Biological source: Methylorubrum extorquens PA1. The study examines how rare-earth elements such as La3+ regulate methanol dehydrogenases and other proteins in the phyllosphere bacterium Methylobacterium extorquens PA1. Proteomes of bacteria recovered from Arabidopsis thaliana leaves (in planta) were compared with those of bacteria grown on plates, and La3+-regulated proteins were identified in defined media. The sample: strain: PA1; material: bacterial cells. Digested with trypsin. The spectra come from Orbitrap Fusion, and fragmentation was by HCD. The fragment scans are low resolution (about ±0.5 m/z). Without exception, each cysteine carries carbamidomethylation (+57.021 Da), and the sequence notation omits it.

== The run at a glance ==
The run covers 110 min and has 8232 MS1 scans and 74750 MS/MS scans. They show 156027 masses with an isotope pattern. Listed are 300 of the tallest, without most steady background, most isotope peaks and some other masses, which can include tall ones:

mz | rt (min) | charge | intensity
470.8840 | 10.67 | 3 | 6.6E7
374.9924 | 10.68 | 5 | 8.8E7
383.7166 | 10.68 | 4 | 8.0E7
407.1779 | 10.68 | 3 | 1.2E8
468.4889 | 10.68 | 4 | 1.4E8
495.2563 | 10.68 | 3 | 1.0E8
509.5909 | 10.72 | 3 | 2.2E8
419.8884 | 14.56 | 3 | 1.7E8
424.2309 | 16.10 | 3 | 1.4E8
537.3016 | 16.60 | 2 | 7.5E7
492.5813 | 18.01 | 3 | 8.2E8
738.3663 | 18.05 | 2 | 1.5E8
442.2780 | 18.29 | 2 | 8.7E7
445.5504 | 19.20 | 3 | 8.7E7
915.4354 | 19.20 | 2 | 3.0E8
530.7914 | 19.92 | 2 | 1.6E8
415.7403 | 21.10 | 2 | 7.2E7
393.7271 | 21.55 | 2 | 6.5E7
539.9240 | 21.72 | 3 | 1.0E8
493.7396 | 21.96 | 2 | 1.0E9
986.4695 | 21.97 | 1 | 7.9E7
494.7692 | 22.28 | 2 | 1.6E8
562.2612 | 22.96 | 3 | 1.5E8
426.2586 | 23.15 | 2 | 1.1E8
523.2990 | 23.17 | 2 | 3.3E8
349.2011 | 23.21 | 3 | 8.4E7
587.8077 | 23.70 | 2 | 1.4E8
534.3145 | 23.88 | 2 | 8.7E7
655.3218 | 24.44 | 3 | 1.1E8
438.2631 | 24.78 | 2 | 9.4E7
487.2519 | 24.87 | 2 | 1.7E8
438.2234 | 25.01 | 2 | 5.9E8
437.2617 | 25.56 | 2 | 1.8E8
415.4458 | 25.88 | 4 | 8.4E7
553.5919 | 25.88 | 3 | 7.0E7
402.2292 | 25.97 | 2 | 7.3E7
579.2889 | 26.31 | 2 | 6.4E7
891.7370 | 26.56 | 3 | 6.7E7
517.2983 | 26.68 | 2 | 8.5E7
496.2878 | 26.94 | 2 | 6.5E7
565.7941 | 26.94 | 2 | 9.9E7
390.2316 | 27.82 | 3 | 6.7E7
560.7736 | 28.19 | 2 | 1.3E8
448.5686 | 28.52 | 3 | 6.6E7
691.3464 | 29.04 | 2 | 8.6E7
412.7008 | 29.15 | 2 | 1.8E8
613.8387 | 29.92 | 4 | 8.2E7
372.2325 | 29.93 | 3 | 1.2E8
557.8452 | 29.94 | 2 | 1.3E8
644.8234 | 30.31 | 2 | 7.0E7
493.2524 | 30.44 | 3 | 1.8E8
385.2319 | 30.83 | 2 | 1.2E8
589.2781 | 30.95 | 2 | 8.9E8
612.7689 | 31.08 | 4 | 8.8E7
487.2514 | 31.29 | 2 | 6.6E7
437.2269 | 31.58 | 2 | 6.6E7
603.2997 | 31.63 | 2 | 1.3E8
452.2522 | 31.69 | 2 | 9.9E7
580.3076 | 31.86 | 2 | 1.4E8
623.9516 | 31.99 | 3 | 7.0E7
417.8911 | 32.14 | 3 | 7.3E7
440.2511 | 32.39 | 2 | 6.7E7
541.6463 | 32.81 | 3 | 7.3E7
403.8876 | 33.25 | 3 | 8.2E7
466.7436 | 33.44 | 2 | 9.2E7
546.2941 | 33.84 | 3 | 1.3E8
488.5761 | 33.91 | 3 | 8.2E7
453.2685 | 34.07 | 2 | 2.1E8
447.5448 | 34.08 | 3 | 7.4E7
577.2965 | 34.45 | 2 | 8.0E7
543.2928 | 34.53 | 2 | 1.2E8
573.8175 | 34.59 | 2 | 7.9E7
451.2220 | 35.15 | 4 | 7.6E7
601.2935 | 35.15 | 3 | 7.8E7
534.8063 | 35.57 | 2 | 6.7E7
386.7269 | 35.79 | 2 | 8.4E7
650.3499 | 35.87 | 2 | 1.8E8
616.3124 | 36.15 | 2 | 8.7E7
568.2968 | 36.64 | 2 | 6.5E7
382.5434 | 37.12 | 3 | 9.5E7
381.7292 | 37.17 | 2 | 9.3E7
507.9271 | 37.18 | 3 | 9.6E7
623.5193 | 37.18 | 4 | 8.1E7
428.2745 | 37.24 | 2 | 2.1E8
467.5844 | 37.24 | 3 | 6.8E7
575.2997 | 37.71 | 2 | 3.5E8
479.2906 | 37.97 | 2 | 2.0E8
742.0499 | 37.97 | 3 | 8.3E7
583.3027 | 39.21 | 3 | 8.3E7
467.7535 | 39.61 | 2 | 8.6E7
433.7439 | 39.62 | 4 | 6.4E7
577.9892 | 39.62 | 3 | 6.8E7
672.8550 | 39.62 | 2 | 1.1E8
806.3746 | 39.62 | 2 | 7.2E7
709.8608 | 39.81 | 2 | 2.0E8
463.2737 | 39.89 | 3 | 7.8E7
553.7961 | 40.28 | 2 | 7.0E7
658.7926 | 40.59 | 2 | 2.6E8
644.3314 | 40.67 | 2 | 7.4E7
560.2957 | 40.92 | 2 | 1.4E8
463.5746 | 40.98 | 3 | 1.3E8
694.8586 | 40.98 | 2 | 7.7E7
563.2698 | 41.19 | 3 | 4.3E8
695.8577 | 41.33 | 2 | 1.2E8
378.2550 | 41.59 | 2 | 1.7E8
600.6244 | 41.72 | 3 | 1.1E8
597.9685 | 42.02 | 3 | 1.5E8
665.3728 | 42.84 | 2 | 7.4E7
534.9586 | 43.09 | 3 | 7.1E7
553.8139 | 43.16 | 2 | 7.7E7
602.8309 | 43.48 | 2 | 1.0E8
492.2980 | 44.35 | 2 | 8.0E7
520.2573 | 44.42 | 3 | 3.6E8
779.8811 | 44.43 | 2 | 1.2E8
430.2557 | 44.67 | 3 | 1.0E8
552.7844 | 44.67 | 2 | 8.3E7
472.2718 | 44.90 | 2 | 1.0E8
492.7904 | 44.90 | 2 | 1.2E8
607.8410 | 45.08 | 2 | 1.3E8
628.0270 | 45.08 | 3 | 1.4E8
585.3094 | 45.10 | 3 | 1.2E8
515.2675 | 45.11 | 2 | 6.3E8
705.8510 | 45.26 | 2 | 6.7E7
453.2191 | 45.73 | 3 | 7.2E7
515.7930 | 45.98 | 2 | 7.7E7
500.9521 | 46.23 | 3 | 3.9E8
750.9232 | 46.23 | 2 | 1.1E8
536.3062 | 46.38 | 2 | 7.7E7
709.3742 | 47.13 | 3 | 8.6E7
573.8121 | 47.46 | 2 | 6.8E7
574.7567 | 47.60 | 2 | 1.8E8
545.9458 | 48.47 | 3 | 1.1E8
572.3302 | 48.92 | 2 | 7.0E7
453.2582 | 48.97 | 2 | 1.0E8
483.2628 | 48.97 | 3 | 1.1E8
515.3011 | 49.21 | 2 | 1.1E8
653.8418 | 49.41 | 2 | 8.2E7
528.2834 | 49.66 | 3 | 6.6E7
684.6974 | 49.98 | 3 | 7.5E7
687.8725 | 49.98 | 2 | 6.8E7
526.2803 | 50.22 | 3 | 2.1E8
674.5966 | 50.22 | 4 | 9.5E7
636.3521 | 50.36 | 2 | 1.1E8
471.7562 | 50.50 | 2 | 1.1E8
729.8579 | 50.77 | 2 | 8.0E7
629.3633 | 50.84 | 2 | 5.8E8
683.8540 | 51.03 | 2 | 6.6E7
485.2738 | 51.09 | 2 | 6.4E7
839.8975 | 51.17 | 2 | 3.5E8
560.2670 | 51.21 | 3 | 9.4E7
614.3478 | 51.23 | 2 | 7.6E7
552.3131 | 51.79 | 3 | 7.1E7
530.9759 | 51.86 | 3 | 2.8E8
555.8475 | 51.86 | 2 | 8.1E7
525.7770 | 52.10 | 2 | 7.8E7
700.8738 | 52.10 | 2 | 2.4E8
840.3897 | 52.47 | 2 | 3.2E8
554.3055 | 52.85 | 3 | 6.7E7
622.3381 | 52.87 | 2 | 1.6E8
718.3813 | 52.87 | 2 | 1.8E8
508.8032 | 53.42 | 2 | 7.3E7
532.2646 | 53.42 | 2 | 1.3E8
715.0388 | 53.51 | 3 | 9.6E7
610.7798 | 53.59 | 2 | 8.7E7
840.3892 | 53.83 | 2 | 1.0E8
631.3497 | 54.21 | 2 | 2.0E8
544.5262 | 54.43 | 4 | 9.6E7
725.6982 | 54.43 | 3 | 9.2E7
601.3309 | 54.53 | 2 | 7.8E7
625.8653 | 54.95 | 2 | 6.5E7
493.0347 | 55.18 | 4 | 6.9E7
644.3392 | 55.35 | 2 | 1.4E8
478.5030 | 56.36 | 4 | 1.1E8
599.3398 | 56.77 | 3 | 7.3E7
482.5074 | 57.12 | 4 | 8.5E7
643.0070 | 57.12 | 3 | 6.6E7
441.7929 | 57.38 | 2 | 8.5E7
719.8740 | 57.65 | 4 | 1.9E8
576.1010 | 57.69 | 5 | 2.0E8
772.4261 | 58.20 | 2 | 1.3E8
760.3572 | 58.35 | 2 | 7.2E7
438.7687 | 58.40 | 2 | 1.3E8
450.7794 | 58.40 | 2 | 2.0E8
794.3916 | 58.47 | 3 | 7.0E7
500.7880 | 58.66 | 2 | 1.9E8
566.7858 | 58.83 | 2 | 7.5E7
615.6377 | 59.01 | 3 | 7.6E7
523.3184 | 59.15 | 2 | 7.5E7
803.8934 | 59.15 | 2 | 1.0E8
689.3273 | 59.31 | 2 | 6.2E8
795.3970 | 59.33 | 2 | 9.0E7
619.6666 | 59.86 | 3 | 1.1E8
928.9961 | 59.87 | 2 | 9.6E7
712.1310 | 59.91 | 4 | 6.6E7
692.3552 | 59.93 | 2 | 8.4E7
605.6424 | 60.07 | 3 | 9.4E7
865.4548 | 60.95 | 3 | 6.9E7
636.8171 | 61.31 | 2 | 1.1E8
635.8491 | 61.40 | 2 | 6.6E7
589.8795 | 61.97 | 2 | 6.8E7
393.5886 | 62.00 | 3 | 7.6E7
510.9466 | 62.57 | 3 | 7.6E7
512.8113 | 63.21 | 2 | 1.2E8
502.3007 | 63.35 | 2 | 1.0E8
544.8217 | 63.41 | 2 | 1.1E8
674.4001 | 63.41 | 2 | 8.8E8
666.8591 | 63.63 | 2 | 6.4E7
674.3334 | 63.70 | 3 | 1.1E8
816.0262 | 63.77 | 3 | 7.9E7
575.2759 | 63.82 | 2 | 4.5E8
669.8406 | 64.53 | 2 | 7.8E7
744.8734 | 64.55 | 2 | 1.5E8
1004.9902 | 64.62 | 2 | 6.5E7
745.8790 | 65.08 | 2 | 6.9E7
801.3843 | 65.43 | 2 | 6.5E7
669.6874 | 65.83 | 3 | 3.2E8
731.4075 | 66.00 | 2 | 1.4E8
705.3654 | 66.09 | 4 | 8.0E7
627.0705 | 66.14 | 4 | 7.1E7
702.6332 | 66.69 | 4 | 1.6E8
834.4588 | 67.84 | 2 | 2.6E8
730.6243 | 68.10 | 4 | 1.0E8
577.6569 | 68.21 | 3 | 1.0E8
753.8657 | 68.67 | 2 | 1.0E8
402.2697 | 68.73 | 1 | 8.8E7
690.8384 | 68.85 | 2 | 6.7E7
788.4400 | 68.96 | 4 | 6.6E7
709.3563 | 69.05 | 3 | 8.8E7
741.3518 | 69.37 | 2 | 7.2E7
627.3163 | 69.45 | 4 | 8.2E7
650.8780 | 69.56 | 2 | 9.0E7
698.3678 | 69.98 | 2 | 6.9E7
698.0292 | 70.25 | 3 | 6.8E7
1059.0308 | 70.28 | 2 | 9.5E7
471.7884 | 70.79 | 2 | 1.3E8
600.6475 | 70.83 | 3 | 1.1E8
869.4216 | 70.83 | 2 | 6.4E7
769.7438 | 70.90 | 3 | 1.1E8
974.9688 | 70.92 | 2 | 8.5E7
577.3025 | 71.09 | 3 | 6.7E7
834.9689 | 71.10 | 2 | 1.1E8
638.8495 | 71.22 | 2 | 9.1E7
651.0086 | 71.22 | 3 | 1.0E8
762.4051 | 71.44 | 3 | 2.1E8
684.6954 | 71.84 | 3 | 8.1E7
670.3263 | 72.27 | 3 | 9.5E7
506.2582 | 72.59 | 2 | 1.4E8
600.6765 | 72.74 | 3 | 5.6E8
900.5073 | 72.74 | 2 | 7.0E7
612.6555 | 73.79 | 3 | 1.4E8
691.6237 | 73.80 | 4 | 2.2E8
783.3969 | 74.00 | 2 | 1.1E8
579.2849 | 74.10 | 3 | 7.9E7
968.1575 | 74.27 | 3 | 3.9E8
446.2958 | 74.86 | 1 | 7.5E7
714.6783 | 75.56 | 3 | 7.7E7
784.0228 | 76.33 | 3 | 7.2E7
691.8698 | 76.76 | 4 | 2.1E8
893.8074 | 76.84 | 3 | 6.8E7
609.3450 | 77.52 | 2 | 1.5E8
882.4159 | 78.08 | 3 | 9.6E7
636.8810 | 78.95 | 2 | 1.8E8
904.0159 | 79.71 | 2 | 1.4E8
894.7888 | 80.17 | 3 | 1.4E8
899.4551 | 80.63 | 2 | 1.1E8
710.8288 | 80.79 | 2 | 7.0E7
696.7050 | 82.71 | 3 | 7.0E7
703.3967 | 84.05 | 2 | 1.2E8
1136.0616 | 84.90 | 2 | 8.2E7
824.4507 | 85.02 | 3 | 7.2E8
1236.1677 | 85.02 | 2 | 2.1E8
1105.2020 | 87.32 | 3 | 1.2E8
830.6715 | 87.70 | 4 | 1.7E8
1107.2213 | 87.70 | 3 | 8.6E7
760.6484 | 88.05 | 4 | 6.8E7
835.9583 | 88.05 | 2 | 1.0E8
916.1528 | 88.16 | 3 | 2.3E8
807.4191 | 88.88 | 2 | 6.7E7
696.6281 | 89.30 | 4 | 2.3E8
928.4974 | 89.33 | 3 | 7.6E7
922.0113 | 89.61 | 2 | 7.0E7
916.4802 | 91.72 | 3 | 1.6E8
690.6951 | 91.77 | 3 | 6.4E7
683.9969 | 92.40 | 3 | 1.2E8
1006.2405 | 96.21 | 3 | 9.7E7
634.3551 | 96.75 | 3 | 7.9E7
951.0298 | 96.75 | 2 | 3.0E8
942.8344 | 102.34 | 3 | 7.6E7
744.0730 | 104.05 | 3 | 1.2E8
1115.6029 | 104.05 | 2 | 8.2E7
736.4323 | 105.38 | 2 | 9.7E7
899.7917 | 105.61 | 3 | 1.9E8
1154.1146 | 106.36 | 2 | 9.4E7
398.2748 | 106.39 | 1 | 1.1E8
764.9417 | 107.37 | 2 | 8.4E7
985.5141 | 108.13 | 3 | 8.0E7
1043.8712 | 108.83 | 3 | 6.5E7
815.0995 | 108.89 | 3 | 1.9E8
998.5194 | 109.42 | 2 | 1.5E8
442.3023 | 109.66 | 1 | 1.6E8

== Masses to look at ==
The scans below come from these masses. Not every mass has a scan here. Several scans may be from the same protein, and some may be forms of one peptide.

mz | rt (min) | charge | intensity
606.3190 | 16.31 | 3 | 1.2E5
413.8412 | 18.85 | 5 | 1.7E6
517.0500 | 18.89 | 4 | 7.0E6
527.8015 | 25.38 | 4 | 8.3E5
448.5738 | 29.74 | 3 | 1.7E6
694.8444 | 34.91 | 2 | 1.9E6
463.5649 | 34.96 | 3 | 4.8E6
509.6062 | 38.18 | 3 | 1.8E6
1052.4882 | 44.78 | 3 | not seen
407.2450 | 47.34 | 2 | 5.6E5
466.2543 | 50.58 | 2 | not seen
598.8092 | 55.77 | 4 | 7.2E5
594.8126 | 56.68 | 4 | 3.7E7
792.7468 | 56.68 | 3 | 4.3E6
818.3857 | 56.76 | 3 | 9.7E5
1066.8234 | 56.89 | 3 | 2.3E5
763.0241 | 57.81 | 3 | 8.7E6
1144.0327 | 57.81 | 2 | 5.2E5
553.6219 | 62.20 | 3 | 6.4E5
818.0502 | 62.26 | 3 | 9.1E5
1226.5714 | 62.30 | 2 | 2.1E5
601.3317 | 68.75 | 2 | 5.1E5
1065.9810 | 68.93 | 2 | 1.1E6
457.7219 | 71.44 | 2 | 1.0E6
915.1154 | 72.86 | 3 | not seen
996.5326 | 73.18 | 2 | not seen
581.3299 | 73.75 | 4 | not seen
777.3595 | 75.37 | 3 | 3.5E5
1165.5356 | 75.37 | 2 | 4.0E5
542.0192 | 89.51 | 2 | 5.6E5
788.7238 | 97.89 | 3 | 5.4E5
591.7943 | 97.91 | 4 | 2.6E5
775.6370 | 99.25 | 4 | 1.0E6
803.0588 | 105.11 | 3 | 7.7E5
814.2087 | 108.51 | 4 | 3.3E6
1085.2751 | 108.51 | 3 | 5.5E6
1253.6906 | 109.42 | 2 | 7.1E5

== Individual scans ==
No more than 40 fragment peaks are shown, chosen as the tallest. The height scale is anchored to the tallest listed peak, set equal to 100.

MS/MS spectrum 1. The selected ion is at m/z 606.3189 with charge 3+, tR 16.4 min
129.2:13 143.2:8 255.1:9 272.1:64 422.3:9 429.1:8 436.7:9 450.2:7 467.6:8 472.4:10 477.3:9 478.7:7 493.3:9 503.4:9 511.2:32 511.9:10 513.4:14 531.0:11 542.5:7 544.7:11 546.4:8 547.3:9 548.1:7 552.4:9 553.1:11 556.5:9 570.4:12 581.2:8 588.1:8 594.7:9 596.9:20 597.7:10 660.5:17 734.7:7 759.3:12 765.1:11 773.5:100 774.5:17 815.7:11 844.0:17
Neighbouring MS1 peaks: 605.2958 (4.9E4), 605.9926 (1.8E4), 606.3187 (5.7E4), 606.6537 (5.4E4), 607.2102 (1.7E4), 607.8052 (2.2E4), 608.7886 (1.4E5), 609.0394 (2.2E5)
Assigned peaks: 272.1 is y2; 511.2 is y14^3+; 570.4 is b6; 660.5 is b13^2+; 773.5 is b15^2+; 255.1 is y2-NH3; 143.2 is a2
Match: AVDAGRPRPAAQEPEPR (0.60)
Source protein: MFS transporter (KEC54_17295, A0AAX3WB28, Methylorubrum extorquens), if the peptide is right

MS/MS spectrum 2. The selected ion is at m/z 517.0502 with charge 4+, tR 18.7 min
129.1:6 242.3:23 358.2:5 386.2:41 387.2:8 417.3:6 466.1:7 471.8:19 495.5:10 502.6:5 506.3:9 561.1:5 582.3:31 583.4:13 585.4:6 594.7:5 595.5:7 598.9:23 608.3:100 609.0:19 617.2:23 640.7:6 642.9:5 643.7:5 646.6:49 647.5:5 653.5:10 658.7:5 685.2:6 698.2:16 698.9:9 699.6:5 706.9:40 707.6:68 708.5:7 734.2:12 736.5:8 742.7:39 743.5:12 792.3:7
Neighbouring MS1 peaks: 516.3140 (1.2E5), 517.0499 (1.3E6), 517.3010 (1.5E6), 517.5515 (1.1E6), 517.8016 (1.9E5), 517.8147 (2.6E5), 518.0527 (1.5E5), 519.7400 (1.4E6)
Assigned peaks: 736.5 is y7; 417.3 is y8^2+; 658.7 is y12^2+; 706.9 is y13^2+; 471.8 is y13^3+; 742.7 is y14^2+; 495.5 is y14^3+; 386.2 is b4; 242.3 is b5^2+; 582.3 is b6; 653.5 is b7; 617.2 is b12^2+; 585.4 is y11-H2O^2+; 698.2 is y13-H2O^2+; 358.2 is a4; 387.2 is b4 isotope; 583.4 is b6 isotope
Match: RGTAPVAPQRPTPPARPAPK (0.99)
Source protein: Protein translocase subunit SecE (secE, B7KN24, Methylorubrum extorquens)

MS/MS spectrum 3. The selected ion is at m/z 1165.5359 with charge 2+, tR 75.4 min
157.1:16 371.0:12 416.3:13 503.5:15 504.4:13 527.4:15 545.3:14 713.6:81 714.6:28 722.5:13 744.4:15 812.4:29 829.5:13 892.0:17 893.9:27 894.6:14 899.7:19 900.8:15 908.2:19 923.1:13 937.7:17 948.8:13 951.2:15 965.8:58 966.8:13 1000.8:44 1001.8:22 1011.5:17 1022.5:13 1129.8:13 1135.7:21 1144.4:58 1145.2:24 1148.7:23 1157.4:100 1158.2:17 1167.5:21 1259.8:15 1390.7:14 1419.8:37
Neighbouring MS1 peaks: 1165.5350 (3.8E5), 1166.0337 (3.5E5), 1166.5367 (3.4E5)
Assigned peaks: 416.3 is y3; 503.5 is y4; 713.6 is y6; 899.7 is y8; 1000.8 is y9; 1129.8 is y10; 812.4 is y14^2+; 893.9 is y15^2+; 965.8 is y17^2+; 157.1 is b1; 545.3 is b5; 527.4 is b5-H2O; 894.6 is b8-H2O; 714.6 is y6 isotope; 1001.8 is y9 isotope
Match: [Carbamyl]-LEDGSYGFCEETGEPISLKR (0.85)
Source protein: RNA polymerase-binding transcription factor DksA (dksA, A0A1S1P8R3, Methylorubrum extorquens)

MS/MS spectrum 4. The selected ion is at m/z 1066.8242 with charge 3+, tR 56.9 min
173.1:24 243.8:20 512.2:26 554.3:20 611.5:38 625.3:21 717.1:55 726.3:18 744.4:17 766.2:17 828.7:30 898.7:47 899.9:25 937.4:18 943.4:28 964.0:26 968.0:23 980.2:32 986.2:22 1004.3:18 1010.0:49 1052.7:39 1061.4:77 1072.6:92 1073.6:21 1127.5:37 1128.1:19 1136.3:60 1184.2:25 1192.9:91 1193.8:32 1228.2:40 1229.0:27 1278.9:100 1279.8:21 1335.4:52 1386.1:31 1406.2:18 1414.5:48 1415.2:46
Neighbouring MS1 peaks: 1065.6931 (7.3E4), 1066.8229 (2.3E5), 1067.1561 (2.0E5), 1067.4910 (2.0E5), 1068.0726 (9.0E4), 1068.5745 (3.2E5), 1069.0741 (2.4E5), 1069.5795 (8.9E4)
Assigned peaks: 554.3 is y10^2+; 717.1 is y13^2+; 964.0 is y17^2+; 1136.3 is y20^2+; 1192.9 is y21^2+; 1228.2 is y22^2+; 1278.9 is y23^2+; 1386.1 is y25^2+; 1414.5 is y26^2+; 943.4 is y26^3+; 986.2 is y27^3+; 1010.0 is y28^3+; 173.1 is b1; 744.4 is b7; 512.2 is b5-H2O; 625.3 is b6-H2O; 726.3 is b7-H2O; 1335.4 is y24^2+ or y12
Match: [Carbamyl]-EAQGTLTALQSENENHPDIADRASSETDR (0.35)
Source protein: RNA polymerase-binding transcription factor DksA (dksA, A0A1S1P8R3, Methylorubrum extorquens), if the peptide is right

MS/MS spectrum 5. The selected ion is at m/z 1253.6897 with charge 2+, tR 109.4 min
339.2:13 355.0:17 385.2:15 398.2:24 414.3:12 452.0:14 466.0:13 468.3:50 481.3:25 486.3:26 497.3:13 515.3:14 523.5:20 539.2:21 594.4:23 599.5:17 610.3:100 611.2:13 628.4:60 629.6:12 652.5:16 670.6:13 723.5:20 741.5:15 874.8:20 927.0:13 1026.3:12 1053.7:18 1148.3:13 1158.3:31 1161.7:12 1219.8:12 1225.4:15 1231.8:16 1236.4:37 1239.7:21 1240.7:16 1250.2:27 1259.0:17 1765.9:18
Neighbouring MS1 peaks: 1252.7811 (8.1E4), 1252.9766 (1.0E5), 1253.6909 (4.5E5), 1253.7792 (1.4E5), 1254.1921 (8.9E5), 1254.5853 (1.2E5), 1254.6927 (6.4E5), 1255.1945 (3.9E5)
Assigned peaks: 385.2 is y3; 1765.9 is y16; 486.3 is b5; 628.4 is b7; 741.5 is b8; 468.3 is b5-H2O; 539.2 is b6-H2O; 610.3 is b7-H2O; 723.5 is b8-H2O; 611.2 is b7-H2O isotope; 629.6 is b7 isotope
Match: AAETIAAIPELAEAPLVGAFWPIR (0.60)
Source protein: 5-formyltetrahydrofolate cyclo-ligase (KEC54_13270, A0A2N9AS04, Methylorubrum extorquens), if the peptide is right

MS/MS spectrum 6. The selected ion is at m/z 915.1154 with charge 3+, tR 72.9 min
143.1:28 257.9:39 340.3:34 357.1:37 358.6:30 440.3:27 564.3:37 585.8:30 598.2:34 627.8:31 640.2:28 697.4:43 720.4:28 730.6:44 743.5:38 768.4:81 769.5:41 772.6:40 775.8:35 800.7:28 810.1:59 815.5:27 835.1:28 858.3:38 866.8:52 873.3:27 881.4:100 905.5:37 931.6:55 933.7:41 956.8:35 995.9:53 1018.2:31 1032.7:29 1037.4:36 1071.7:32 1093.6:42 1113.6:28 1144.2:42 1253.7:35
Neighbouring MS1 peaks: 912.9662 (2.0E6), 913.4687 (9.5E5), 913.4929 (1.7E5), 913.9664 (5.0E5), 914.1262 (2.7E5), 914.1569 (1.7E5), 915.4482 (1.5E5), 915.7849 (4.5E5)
Assigned peaks: 440.3 is y4; 697.4 is y7; 768.4 is y8; 881.4 is y9; 743.5 is y15^2+; 956.8 is y20^2+; 257.9 is b2; 357.1 is b3; 931.6 is b8; 775.8 is b15^2+; 810.1 is b16-H2O^2+; 769.5 is y8 isotope
Match: CPVTTLCVGQAASM[Oxidation]GSLLLAAGEAGHR (0.90)
Source protein: ATP-dependent Clp protease proteolytic subunit (clpP, A9W5F5, Methylorubrum extorquens)

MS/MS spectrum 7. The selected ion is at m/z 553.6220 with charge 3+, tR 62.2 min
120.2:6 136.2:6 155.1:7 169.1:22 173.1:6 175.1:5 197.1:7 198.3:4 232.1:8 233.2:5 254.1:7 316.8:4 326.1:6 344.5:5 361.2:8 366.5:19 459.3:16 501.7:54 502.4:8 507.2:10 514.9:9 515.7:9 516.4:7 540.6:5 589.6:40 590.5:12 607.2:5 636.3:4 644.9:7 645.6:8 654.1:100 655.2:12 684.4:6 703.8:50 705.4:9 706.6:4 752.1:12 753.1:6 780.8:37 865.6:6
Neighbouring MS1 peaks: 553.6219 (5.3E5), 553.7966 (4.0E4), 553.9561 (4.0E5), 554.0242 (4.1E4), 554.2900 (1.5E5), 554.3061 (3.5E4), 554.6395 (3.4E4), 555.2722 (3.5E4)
Assigned peaks: 175.1 is y1; 232.1 is y2; 361.2 is y3; 316.8 is y5^2+; 366.5 is y6^2+; 459.3 is y8^2+; 515.7 is y9^2+; 589.6 is y10^2+; 654.1 is y11^2+; 703.8 is y12^2+; 752.1 is y13^2+; 501.7 is y13^3+; 780.8 is y14^2+; 254.1 is b3; 644.9 is y11-H2O^2+; 705.4 is b13-H2O^2+; 507.2 is y9-NH3^2+ or y9-H2O^2+; 120.2 is F immonium
Match: VGPVEFLGEVRDEGR (0.99)
Source protein: Protein translocase subunit SecE (secE, B7KN24, Methylorubrum extorquens)

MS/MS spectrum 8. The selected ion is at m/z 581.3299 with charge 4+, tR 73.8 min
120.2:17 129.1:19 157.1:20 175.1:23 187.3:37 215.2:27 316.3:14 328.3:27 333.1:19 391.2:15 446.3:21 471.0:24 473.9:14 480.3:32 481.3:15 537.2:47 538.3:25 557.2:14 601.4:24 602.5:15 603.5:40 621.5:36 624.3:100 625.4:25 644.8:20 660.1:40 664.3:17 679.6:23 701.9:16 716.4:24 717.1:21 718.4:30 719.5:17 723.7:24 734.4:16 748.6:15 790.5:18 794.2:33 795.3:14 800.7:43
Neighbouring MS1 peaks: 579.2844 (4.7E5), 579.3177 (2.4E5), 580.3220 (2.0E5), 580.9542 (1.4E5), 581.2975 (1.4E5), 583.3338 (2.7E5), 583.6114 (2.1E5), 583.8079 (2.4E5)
Assigned peaks: 175.1 is y1; 333.1 is y3; 480.3 is y4; 537.2 is y5; 624.3 is y6; 446.3 is y9^2+; 215.2 is b2; 328.3 is b3; 718.4 is b6; 660.1 is b12^2+; 716.4 is b13^2+; 800.7 is b15^2+; 664.3 is b19^3+; 157.1 is y1-H2O; 187.3 is a2; 603.5 is b11^2+ or b5; 794.2 is y8 or y16-H2O^2+; 120.2 is F immonium; 625.4 is y6 isotope; 719.5 is b6 isotope
Match: TILFKDPHGPVLLPAVSGFSAR (0.99)
Source protein: cellulase (TK0001_4697, A0A2N9AVD0, Methylorubrum extorquens)

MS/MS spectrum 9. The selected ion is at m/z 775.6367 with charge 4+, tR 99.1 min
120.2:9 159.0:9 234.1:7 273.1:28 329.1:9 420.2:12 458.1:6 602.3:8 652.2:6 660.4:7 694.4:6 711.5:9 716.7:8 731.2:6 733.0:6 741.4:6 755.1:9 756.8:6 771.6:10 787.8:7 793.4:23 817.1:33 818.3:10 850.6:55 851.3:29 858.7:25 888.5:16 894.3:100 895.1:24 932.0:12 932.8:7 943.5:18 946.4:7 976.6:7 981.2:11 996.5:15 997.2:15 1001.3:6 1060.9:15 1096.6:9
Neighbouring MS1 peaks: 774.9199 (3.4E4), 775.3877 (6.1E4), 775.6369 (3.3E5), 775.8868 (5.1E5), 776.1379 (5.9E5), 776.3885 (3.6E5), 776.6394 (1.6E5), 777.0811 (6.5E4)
Assigned peaks: 329.1 is y4; 458.1 is y5; 711.5 is y7; 976.6 is y9; 602.3 is y11^2+; 858.7 is y16^2+; 932.0 is y17^2+; 996.5 is y18^2+; 1060.9 is y19^2+; 731.2 is y20^3+; 755.1 is y21^3+; 793.4 is y22^3+; 817.1 is y23^3+; 850.6 is y24^3+; 894.3 is y25^3+; 943.5 is y26^3+; 981.2 is y27^3+; 159.0 is b1; 273.1 is b2; 420.2 is b3; 652.2 is b5; 694.4 is y7-NH3; 120.2 is F immonium
Match: [Carbamyl]-DNFMTADAAKEFGLIDDILHKRPEPAAA (0.85)
Source protein: ATP-dependent Clp protease proteolytic subunit (clpP, A9W5F5, Methylorubrum extorquens)

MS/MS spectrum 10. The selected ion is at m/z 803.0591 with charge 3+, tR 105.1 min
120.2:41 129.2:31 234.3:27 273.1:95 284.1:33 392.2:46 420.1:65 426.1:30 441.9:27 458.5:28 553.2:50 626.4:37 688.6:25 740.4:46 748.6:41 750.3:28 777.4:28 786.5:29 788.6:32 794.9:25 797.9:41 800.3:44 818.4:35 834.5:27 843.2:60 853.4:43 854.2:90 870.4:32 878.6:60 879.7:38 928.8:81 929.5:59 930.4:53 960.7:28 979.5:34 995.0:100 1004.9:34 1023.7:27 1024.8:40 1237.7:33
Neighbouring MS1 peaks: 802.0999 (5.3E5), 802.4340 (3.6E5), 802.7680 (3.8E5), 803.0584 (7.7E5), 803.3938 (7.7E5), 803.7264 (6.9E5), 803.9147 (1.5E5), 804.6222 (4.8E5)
Against scan 9, the neutral mass is about 692.36 Da lighter. Shared peaks include scan 9's b2 and b3. Shifted by that mass: scan 9's y9 to 284.1 (y2 here).
Assigned peaks: 284.1 is y2; 740.4 is y6; 853.4 is y7; 1023.7 is y9; 843.2 is y15^2+; 878.6 is y16^2+; 928.8 is y17^2+; 995.0 is y18^2+; 273.1 is b2; 420.1 is b3; 834.5 is b15^2+; 129.2 is y1-H2O; 392.2 is a3; 750.3 is y13^2+ or y20^3+; 777.4 is y14-NH3^2+ or b14^2+; 120.2 is F immonium
Match: [Carbamyl]-DNFMTADAAKEFGLIDDILHK (0.75)
Source protein: ATP-dependent Clp protease proteolytic subunit (clpP, A9W5F5, Methylorubrum extorquens), if the peptide is right

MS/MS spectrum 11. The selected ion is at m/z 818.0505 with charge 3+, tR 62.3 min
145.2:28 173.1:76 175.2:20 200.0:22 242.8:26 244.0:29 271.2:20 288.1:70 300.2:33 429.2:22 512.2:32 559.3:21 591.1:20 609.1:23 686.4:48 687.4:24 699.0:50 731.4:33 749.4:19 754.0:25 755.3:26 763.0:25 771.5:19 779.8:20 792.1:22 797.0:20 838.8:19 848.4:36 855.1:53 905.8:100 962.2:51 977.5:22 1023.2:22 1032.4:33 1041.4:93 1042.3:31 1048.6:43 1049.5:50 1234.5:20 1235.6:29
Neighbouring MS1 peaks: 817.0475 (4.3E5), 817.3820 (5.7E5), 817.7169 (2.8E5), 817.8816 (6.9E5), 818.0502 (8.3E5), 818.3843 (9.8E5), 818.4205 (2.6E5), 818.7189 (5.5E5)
Assigned peaks: 175.2 is y1; 686.4 is y6; 591.1 is y10^2+; 699.0 is y12^2+; 763.0 is y13^2+; 855.1 is y15^2+; 905.8 is y16^2+; 962.2 is y17^2+; 1041.4 is y19^2+; 173.1 is b1; 244.0 is b2; 429.2 is b4; 754.0 is y13-H2O^2+; 512.2 is b5-H2O; 749.4 is b14-H2O^2+; 145.2 is a1; 687.4 is y6 isotope
Match: [Carbamyl]-EAQGTLTALQSENENHPDIADR (0.85)
Source protein: RNA polymerase-binding transcription factor DksA (dksA, A0A1S1P8R3, Methylorubrum extorquens)

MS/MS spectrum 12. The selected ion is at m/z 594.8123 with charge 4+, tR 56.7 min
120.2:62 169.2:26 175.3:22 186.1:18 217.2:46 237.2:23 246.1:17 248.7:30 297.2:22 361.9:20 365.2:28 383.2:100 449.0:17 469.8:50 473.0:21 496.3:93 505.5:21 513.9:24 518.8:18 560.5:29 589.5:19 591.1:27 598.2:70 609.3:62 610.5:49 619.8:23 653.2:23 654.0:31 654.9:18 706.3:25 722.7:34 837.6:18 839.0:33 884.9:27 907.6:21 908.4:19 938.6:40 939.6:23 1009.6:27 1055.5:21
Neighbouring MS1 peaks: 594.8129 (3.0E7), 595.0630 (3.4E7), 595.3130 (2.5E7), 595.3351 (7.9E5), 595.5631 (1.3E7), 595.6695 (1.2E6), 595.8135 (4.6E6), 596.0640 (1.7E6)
Assigned peaks: 175.3 is y1; 246.1 is y2; 383.2 is y3; 496.3 is y4; 248.7 is y4^2+; 361.9 is y6^2+; 837.6 is y7; 938.6 is y8; 469.8 is y8^2+; 1009.6 is y9; 505.5 is y9^2+; 598.2 is y11^2+; 706.3 is b6; 365.2 is y3-H2O; 217.2 is a2; 609.3 is b5 or y5; 884.9 is b17^2+ or y17^2+; 120.2 is F immonium; 939.6 is y8 isotope
Match: IMVHQPSGGFQGQATDILIHAR (0.99)
Source protein: ATP-dependent Clp protease proteolytic subunit (clpP, A9W5F5, Methylorubrum extorquens)

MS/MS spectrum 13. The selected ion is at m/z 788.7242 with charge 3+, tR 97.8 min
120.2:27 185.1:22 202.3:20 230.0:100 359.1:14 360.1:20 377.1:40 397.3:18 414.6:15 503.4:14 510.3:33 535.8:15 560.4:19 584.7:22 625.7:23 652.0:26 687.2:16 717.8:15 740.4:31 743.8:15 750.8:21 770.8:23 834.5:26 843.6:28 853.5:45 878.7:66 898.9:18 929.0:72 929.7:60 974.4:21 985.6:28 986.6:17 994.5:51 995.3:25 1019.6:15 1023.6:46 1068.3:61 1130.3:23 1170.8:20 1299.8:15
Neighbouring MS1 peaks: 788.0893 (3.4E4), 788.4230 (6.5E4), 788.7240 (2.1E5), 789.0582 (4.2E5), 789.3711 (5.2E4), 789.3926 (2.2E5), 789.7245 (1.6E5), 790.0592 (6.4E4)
Assigned peaks: 397.3 is y3; 510.3 is y4; 740.4 is y6; 853.5 is y7; 1023.6 is y9; 1170.8 is y10; 1299.8 is y11; 878.7 is y16^2+; 929.0 is y17^2+; 994.5 is y18^2+; 1068.3 is y19^2+; 750.8 is y20^3+; 230.0 is b2; 377.1 is b3; 985.6 is y18-H2O^2+; 359.1 is b3-H2O; 360.1 is b3-NH3; 120.2 is F immonium
Match: DNFMTADAAKEFGLIDDILHK (0.99)
Source protein: ATP-dependent Clp protease proteolytic subunit (clpP, A9W5F5, Methylorubrum extorquens)

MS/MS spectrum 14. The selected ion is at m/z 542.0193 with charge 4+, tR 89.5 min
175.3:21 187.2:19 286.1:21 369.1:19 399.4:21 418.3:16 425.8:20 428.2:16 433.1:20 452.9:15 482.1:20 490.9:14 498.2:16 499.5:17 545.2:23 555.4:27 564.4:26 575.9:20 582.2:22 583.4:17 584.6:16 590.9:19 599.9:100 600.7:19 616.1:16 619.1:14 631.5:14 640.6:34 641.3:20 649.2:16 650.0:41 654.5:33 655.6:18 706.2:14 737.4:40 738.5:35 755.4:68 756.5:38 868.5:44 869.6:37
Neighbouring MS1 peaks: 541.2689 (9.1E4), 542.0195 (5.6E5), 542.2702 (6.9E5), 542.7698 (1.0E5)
Assigned peaks: none
Match: not identified

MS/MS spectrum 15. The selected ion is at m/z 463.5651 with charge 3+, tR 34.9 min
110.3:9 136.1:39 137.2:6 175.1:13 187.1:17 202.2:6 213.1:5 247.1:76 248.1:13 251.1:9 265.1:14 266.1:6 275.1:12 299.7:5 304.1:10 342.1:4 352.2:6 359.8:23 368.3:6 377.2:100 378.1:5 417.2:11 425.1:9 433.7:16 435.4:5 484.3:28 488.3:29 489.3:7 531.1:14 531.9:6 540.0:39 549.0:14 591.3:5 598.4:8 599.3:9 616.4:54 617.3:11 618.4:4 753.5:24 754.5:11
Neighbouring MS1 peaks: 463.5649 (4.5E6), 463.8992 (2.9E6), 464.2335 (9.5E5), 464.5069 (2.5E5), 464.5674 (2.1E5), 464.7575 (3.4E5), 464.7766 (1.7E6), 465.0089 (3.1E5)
Assigned peaks: 175.1 is y1; 304.1 is y2; 417.2 is y3; 488.3 is y4; 616.4 is y5; 753.5 is y6; 377.2 is y6^2+; 433.7 is y7^2+; 484.3 is y8^2+; 549.0 is y9^2+; 598.4 is y5-H2O; 299.7 is y5-H2O^2+; 368.3 is y6-H2O^2+; 540.0 is y9-H2O^2+; 275.1 is b2-H2O; 265.1 is a2; 136.1 is Y immonium; 489.3 is y4 isotope; 617.3 is y5 isotope; 754.5 is y6 isotope
Match: EYETIHQALER (0.99)
Source protein: ATP-dependent Clp protease proteolytic subunit (clpP, A9W5F5, Methylorubrum extorquens)

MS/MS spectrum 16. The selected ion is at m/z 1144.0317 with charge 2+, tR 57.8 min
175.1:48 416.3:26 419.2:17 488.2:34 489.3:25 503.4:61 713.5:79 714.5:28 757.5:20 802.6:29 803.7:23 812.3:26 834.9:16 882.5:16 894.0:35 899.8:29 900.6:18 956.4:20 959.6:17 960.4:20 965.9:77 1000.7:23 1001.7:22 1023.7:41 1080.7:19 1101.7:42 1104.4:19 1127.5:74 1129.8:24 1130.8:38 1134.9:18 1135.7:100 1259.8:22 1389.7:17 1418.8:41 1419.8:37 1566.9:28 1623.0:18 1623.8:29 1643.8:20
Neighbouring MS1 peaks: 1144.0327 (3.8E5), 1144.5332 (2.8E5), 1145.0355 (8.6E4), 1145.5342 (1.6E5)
Relative to scan 3, this peptide measures about 43.01 Da lighter. Shared peaks include scan 3's y3, y4, y6, y8, y9, y10, y14^2+ and y17^2+.
Assigned peaks: 175.1 is y1; 416.3 is y3; 503.4 is y4; 713.5 is y6; 899.8 is y8; 1000.7 is y9; 1129.8 is y10; 1418.8 is y12; 1623.0 is y14; 812.3 is y14^2+; 965.9 is y17^2+; 882.5 is y8-NH3; 1643.8 is a15; 1134.9 is prec-H2O^2+; 714.5 is y6 isotope; 1419.8 is y12 isotope
Match: LEDGSYGFCEETGEPISLKR (0.99)
Source protein: RNA polymerase-binding transcription factor DksA (dksA, A0A1S1P8R3, Methylorubrum extorquens)

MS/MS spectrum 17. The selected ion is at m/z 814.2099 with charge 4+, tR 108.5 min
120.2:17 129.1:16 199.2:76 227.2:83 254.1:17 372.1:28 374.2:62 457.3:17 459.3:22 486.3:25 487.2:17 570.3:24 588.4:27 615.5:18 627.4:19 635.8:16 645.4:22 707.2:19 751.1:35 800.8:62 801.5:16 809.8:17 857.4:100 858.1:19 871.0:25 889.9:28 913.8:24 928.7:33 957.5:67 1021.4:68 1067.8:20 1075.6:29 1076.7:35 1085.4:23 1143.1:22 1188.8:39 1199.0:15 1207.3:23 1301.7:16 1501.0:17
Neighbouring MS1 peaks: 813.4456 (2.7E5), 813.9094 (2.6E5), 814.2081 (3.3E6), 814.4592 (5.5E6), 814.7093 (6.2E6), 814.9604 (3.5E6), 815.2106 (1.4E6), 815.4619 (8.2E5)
Assigned peaks: 372.1 is y3; 486.3 is y4; 615.5 is y5; 928.7 is y8; 1075.6 is y9; 1188.8 is y10; 1301.7 is y11; 1501.0 is y13; 751.1 is y13^2+; 800.8 is y14^2+; 857.4 is y15^2+; 913.8 is y16^2+; 957.5 is y17^2+; 1021.4 is y19^2+; 1143.1 is y21^2+; 1207.3 is y22^2+; 227.2 is b2; 374.2 is b3; 588.4 is b5; 645.4 is b6; 635.8 is b12^2+; 129.1 is y1-H2O; 570.3 is b5-H2O; 627.4 is b6-H2O; 199.2 is a2; 459.3 is a4; 809.8 is prec-H2O^4+; 120.2 is F immonium
Match: IIFLTGPVEDQGASLIVAQLLFLEAENPKK (0.99)
Source protein: ATP-dependent Clp protease proteolytic subunit (clpP, A9W5F5, Methylorubrum extorquens)

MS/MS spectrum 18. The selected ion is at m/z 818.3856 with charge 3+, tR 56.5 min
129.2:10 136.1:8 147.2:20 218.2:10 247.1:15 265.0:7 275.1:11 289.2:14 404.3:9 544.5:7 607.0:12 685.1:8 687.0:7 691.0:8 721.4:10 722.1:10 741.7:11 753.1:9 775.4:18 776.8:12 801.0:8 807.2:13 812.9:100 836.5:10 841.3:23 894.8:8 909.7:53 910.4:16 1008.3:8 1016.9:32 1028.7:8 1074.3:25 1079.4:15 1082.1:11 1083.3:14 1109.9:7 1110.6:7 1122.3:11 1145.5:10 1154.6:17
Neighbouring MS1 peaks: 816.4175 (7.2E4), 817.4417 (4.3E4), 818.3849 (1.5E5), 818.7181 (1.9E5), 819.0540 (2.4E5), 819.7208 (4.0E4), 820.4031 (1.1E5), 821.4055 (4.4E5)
Assigned peaks: 147.2 is y1; 218.2 is y2; 289.2 is y3; 404.3 is y4; 685.1 is y12^2+; 741.7 is y13^2+; 776.8 is y14^2+; 841.3 is y15^2+; 909.7 is y16^2+; 607.0 is y16^3+; 1016.9 is y18^2+; 129.2 is y1-H2O; 836.5 is y8-H2O; 275.1 is b2-H2O; 265.0 is a2; 1083.3 is b18^2+ or y10; 1145.5 is b20-NH3^2+ or b20-H2O^2+; 136.1 is Y immonium
Match: EYETIHQALERDNFMTADAAK (0.99)
Source protein: ATP-dependent Clp protease proteolytic subunit (clpP, A9W5F5, Methylorubrum extorquens)

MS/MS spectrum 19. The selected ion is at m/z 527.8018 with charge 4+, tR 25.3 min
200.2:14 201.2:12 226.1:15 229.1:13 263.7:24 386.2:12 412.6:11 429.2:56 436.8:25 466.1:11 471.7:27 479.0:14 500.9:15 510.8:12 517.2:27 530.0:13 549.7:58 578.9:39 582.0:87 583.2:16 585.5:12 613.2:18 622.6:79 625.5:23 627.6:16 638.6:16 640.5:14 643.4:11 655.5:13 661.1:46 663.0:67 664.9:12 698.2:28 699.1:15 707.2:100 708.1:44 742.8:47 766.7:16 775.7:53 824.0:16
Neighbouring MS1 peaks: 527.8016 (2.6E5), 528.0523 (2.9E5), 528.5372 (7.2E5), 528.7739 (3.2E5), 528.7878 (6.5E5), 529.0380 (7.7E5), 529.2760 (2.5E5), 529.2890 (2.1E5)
Assigned peaks: none
Match: unidentified

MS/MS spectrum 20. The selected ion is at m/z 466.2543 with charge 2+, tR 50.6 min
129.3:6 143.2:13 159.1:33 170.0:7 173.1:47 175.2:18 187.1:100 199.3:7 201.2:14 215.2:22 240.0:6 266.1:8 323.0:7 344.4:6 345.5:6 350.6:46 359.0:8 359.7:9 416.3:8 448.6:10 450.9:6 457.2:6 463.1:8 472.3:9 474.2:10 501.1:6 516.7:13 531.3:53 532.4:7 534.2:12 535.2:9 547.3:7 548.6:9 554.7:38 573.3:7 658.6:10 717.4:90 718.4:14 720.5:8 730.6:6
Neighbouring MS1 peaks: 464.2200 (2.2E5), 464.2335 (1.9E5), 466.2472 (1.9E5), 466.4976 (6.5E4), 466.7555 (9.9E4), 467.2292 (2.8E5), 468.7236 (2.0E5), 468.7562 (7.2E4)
Assigned peaks: 175.2 is y1; 474.2 is y4; 531.3 is y5; 266.1 is y5^2+; 717.4 is y6; 215.2 is b2; 187.1 is a2; 159.1 is W immonium; 532.4 is y5 isotope; 718.4 is y6 isotope
Match: TLWGGIER (0.95)
Source protein: cellulase (TK0001_4697, A0A2N9AVD0, Methylorubrum extorquens)

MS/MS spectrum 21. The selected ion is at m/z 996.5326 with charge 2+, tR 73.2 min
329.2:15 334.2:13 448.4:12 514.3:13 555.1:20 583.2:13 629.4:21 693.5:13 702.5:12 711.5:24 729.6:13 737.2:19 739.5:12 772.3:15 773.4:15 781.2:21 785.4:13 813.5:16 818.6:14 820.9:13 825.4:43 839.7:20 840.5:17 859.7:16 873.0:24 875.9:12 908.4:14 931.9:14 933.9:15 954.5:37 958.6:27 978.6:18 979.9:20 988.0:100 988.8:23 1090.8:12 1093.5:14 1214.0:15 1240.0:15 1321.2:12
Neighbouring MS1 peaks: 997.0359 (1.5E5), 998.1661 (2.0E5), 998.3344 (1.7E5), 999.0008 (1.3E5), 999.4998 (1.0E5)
Assigned peaks: 329.2 is y4; 711.5 is y7; 839.7 is y8; 334.2 is b3; 693.5 is y7-H2O; 958.6 is y9-H2O; 772.3 is b7-H2O; 773.4 is y14^2+ or b7-NH3; 988.0 is prec-H2O^2+
Match: EFGLIDDILHKRPEPAAA (0.90)
Source protein: ATP-dependent Clp protease proteolytic subunit (clpP, A9W5F5, Methylorubrum extorquens)

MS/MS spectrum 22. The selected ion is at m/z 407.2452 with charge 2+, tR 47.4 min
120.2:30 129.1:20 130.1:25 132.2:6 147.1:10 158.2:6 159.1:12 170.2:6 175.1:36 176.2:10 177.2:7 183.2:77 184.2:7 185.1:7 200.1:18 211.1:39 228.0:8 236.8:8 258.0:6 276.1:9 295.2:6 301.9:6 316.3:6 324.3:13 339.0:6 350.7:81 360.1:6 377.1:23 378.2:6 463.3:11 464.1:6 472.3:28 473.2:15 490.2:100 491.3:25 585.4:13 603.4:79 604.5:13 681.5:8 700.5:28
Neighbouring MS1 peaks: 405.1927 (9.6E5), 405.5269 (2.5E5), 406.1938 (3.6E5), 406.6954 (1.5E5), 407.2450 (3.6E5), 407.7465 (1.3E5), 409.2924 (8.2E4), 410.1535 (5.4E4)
Assigned peaks: 175.1 is y1; 276.1 is y2; 490.2 is y4; 603.4 is y5; 700.5 is y6; 350.7 is y6^2+; 211.1 is b2; 324.3 is b3; 158.2 is y1-NH3; 258.0 is y2-H2O; 472.3 is y4-H2O; 585.4 is y5-H2O; 183.2 is a2; 491.3 is y4 isotope; 604.5 is y5 isotope
Match: LPIVDTR (0.98)
Source protein: cellulase (TK0001_4697, A0A2N9AVD0, Methylorubrum extorquens)

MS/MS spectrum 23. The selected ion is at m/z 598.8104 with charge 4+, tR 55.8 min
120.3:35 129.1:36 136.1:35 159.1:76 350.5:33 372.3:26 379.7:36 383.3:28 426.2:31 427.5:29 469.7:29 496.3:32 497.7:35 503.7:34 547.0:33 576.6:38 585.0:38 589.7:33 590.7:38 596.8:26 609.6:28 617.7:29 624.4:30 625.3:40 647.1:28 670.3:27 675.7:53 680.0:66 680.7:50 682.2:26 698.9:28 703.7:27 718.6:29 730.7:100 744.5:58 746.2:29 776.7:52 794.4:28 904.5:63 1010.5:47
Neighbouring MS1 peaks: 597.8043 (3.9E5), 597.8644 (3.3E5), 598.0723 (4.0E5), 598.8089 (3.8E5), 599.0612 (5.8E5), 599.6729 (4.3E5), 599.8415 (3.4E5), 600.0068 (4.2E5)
Relative to scan 12, this peptide measures about 15.99 Da heavier. Shared peaks include that scan's y3, y4 and y8^2+.
Assigned peaks: 383.3 is y3; 496.3 is y4; 609.6 is y5; 469.7 is y8^2+; 625.3 is b5; 120.3 is F immonium
Match: IM[Oxidation]VHQPSGGFQGQATDILIHAR (0.90)
Source protein: ATP-dependent Clp protease proteolytic subunit (clpP, A9W5F5, Methylorubrum extorquens)

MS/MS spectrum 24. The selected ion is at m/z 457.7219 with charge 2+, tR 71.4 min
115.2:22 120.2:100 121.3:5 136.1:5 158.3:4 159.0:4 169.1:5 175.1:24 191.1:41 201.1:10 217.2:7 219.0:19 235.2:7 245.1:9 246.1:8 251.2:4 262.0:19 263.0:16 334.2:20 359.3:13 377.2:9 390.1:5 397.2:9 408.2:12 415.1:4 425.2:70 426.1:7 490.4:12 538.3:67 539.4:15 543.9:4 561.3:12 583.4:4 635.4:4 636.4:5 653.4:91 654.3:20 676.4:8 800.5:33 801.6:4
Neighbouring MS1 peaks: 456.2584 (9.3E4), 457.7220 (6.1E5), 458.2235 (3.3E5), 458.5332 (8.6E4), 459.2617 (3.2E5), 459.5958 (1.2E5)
Assigned peaks: 175.1 is y1; 425.2 is y3; 538.3 is y4; 653.4 is y5; 800.5 is y6; 115.2 is b1; 377.2 is b3; 490.4 is b4; 408.2 is y3-NH3; 636.4 is y5-NH3; 359.3 is b3-H2O; 245.1 is y2-NH3 or b2-NH3; 262.0 is y2 or b2; 120.2 is F immonium; 136.1 is Y immonium; 426.1 is y3 isotope; 539.4 is y4 isotope; 654.3 is y5 isotope; 801.6 is y6 isotope
Match: [Carbamyl]-AFDIYSR (0.90)
Source protein: ATP-dependent Clp protease proteolytic subunit (clpP, A9W5F5, Methylorubrum extorquens)

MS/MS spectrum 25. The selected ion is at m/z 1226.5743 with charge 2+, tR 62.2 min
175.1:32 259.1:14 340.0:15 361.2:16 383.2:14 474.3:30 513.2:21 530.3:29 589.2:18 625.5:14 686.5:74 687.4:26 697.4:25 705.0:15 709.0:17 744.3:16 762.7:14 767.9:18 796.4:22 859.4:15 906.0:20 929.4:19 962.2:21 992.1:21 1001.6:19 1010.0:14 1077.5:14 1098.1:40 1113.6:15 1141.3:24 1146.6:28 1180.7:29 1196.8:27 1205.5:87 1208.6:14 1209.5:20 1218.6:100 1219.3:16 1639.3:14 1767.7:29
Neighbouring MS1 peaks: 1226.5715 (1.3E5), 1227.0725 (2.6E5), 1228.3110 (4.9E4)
Assigned peaks: 175.1 is y1; 361.2 is y3; 474.3 is y4; 589.2 is y5; 686.5 is y6; 1180.7 is y10; 962.2 is y17^2+; 530.3 is b5; 744.3 is b7; 513.2 is b5-NH3; 625.5 is b6-H2O; 687.4 is y6 isotope
Match: [Carbamyl]-EAQGTLTALQSENENHPDIADR (0.30)
Source protein: RNA polymerase-binding transcription factor DksA (dksA, A0A1S1P8R3, Methylorubrum extorquens), if the peptide is right

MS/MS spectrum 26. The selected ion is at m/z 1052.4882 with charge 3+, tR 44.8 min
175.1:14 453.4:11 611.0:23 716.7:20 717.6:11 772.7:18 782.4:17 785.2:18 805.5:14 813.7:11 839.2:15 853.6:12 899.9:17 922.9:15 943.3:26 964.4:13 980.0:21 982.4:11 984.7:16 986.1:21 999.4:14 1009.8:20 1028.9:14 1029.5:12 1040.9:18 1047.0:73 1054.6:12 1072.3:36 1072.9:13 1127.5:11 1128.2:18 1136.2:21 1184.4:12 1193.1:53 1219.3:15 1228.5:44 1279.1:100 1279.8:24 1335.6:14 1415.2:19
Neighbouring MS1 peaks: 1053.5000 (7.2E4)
Assigned peaks: 175.1 is y1; 611.0 is y11^2+; 1335.6 is y12; 964.4 is y17^2+; 1028.9 is y18^2+; 1072.3 is y19^2+; 1136.2 is y20^2+; 1228.5 is y22^2+; 1279.1 is y23^2+; 943.3 is y26^3+; 986.1 is y27^3+; 1009.8 is y28^3+; 1219.3 is y22-H2O^2+; 853.6 is b16-H2O^2+; 785.2 is y14^2+ or b15-H2O^2+
Match: EAQGTLTALQSENENHPDIADRASSETDR (0.90)
Source protein: RNA polymerase-binding transcription factor DksA (dksA, A0A1S1P8R3, Methylorubrum extorquens)

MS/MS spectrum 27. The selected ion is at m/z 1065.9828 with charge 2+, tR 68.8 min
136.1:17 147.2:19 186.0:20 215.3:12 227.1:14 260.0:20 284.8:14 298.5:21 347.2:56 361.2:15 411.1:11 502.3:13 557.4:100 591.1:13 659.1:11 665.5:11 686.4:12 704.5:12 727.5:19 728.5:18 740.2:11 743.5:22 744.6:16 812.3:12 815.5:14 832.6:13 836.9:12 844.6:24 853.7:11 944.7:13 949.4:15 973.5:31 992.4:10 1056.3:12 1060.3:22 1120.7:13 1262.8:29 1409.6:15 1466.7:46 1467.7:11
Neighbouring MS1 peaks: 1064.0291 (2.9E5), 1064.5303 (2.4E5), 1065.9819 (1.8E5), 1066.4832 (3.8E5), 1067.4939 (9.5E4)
Compared with scan 16, the neutral mass is about 156.10 Da lighter. Shifted by that mass: that scan's y4 to 347.2 (y3 here), y6 to 557.4 (y5 here), y8 to 743.5 (y7 here), y9 to 844.6 (y8 here), y10 to 973.5 (y9 here).
Assigned peaks: 147.2 is y1; 347.2 is y3; 557.4 is y5; 686.4 is y6; 743.5 is y7; 844.6 is y8; 973.5 is y9; 1262.8 is y11; 1409.6 is y12; 1466.7 is y13; 815.5 is y14^2+; 502.3 is b5; 665.5 is b6; 215.3 is a2; 136.1 is Y immonium; 1467.7 is y13 isotope
Match: LEDGSYGFCEETGEPISLK (0.99)
Source protein: RNA polymerase-binding transcription factor DksA (dksA, A0A1S1P8R3, Methylorubrum extorquens)

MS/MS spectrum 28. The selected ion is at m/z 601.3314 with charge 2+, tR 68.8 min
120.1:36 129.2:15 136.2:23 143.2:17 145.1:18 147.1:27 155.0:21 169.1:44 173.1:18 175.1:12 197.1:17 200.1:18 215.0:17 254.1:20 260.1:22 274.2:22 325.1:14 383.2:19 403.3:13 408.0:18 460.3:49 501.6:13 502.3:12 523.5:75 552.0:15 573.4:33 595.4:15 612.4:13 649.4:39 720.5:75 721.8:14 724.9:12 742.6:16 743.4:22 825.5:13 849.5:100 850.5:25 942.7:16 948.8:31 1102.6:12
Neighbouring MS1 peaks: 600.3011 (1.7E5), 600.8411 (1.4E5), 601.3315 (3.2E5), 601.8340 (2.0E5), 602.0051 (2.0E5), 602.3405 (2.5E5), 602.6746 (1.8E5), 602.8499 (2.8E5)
Relative to scan 7, this peptide measures about 457.20 Da lighter. The peaks in common include scan 7's b3 and y1. Moved by the same mass, divided by the ion's charge: scan 7's y13^2+ to 523.5 (y9^2+ here), y14^2+ to 552.0 (y10^2+ here).
Assigned peaks: 175.1 is y1; 274.2 is y2; 403.3 is y3; 460.3 is y4; 573.4 is y5; 720.5 is y6; 849.5 is y7; 948.8 is y8; 523.5 is y9^2+; 1102.6 is y10; 552.0 is y10^2+; 254.1 is b3; 742.6 is b7; 129.2 is a2; 120.1 is F immonium; 850.5 is y7 isotope
Match: VGPVEFLGEVR (0.99)
Source protein: Protein translocase subunit SecE (secE, B7KN24, Methylorubrum extorquens)

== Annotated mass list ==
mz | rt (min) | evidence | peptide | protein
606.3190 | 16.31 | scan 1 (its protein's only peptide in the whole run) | AVDAGRPRPAAQEPEPR (uncertain) | MFS transporter (A0AAX3WB28), if the peptide is right (rests on one peptide)
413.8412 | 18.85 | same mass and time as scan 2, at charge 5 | RGTAPVAPQRPTPPARPAPK | secE
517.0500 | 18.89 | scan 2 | RGTAPVAPQRPTPPARPAPK | secE
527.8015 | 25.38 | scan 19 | not assigned | -
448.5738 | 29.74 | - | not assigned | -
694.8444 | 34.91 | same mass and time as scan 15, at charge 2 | EYETIHQALER | clpP
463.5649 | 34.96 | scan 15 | EYETIHQALER | clpP
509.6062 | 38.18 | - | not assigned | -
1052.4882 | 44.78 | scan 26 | EAQGTLTALQSENENHPDIADRASSETDR | dksA
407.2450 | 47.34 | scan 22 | LPIVDTR | cellulase (A0A2N9AVD0)
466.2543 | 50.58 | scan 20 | TLWGGIER | cellulase (A0A2N9AVD0)
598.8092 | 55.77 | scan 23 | IM[Oxidation]VHQPSGGFQGQATDILIHAR | clpP
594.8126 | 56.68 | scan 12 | IMVHQPSGGFQGQATDILIHAR | clpP
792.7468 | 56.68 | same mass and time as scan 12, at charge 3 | IMVHQPSGGFQGQATDILIHAR | clpP
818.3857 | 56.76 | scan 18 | EYETIHQALERDNFMTADAAK | clpP
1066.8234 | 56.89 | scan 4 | [Carbamyl]-EAQGTLTALQSENENHPDIADRASSETDR (only a guess) | dksA, if the peptide is right
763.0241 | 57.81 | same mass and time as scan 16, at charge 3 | LEDGSYGFCEETGEPISLKR | dksA
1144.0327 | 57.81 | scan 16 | LEDGSYGFCEETGEPISLKR | dksA
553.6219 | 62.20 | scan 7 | VGPVEFLGEVRDEGR | secE
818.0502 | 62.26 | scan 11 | [Carbamyl]-EAQGTLTALQSENENHPDIADR | dksA
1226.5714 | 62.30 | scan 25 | [Carbamyl]-EAQGTLTALQSENENHPDIADR (only a guess) | dksA, if the peptide is right
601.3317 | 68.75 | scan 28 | VGPVEFLGEVR | secE
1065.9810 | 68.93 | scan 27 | LEDGSYGFCEETGEPISLK | dksA
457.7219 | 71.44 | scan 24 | [Carbamyl]-AFDIYSR | clpP
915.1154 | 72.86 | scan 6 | CPVTTLCVGQAASM[Oxidation]GSLLLAAGEAGHR | clpP
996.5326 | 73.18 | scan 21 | EFGLIDDILHKRPEPAAA | clpP
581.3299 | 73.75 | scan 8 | TILFKDPHGPVLLPAVSGFSAR | cellulase (A0A2N9AVD0)
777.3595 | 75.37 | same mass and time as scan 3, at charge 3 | [Carbamyl]-LEDGSYGFCEETGEPISLKR | dksA
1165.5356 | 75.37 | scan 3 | [Carbamyl]-LEDGSYGFCEETGEPISLKR | dksA
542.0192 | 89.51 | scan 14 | not assigned | -
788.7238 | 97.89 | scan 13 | DNFMTADAAKEFGLIDDILHK | clpP
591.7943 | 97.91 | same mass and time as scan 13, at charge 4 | DNFMTADAAKEFGLIDDILHK | clpP
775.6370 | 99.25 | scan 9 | [Carbamyl]-DNFMTADAAKEFGLIDDILHKRPEPAAA | clpP
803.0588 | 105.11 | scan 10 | [Carbamyl]-DNFMTADAAKEFGLIDDILHK (uncertain) | clpP, if the peptide is right
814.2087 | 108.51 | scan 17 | IIFLTGPVEDQGASLIVAQLLFLEAENPKK | clpP
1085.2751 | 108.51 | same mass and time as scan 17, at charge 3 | IIFLTGPVEDQGASLIVAQLLFLEAENPKK | clpP
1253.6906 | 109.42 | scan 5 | AAETIAAIPELAEAPLVGAFWPIR (uncertain) | 5-formyltetrahydrofolate cyclo-ligase (A0A2N9AS04), if the peptide is right

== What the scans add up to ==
- Scans 2, 7 and 28: 3 peptides of Protein translocase subunit SecE (secE, B7KN24, Methylorubrum extorquens). These scans cover residues 44-63 and 65-79 of its 126 residues.
- Scans 3, 11, 16, 26 and 27: 4 peptides of RNA polymerase-binding transcription factor DksA (dksA, A0A1S1P8R3, Methylorubrum extorquens). These scans cover residues 41-69 and 93-112 of its 139 residues. Scans 4 and 25 may belong here too.
- Scans 6, 9, 12, 13, 15, 17, 18, 21, 23 and 24: 9 peptides of ATP-dependent Clp protease proteolytic subunit (clpP, A9W5F5, Methylorubrum extorquens). These scans cover residues 26-32, 38-67, 95-121, 129-150 and 170-208 of its 208 residues. Scan 10 may belong here too.
- Scans 8, 20 and 22: 3 peptides of cellulase (TK0001_4697, A0A2N9AVD0, Methylorubrum extorquens). These scans cover residues 230-251, 350-357 and 360-366 of its 431 residues.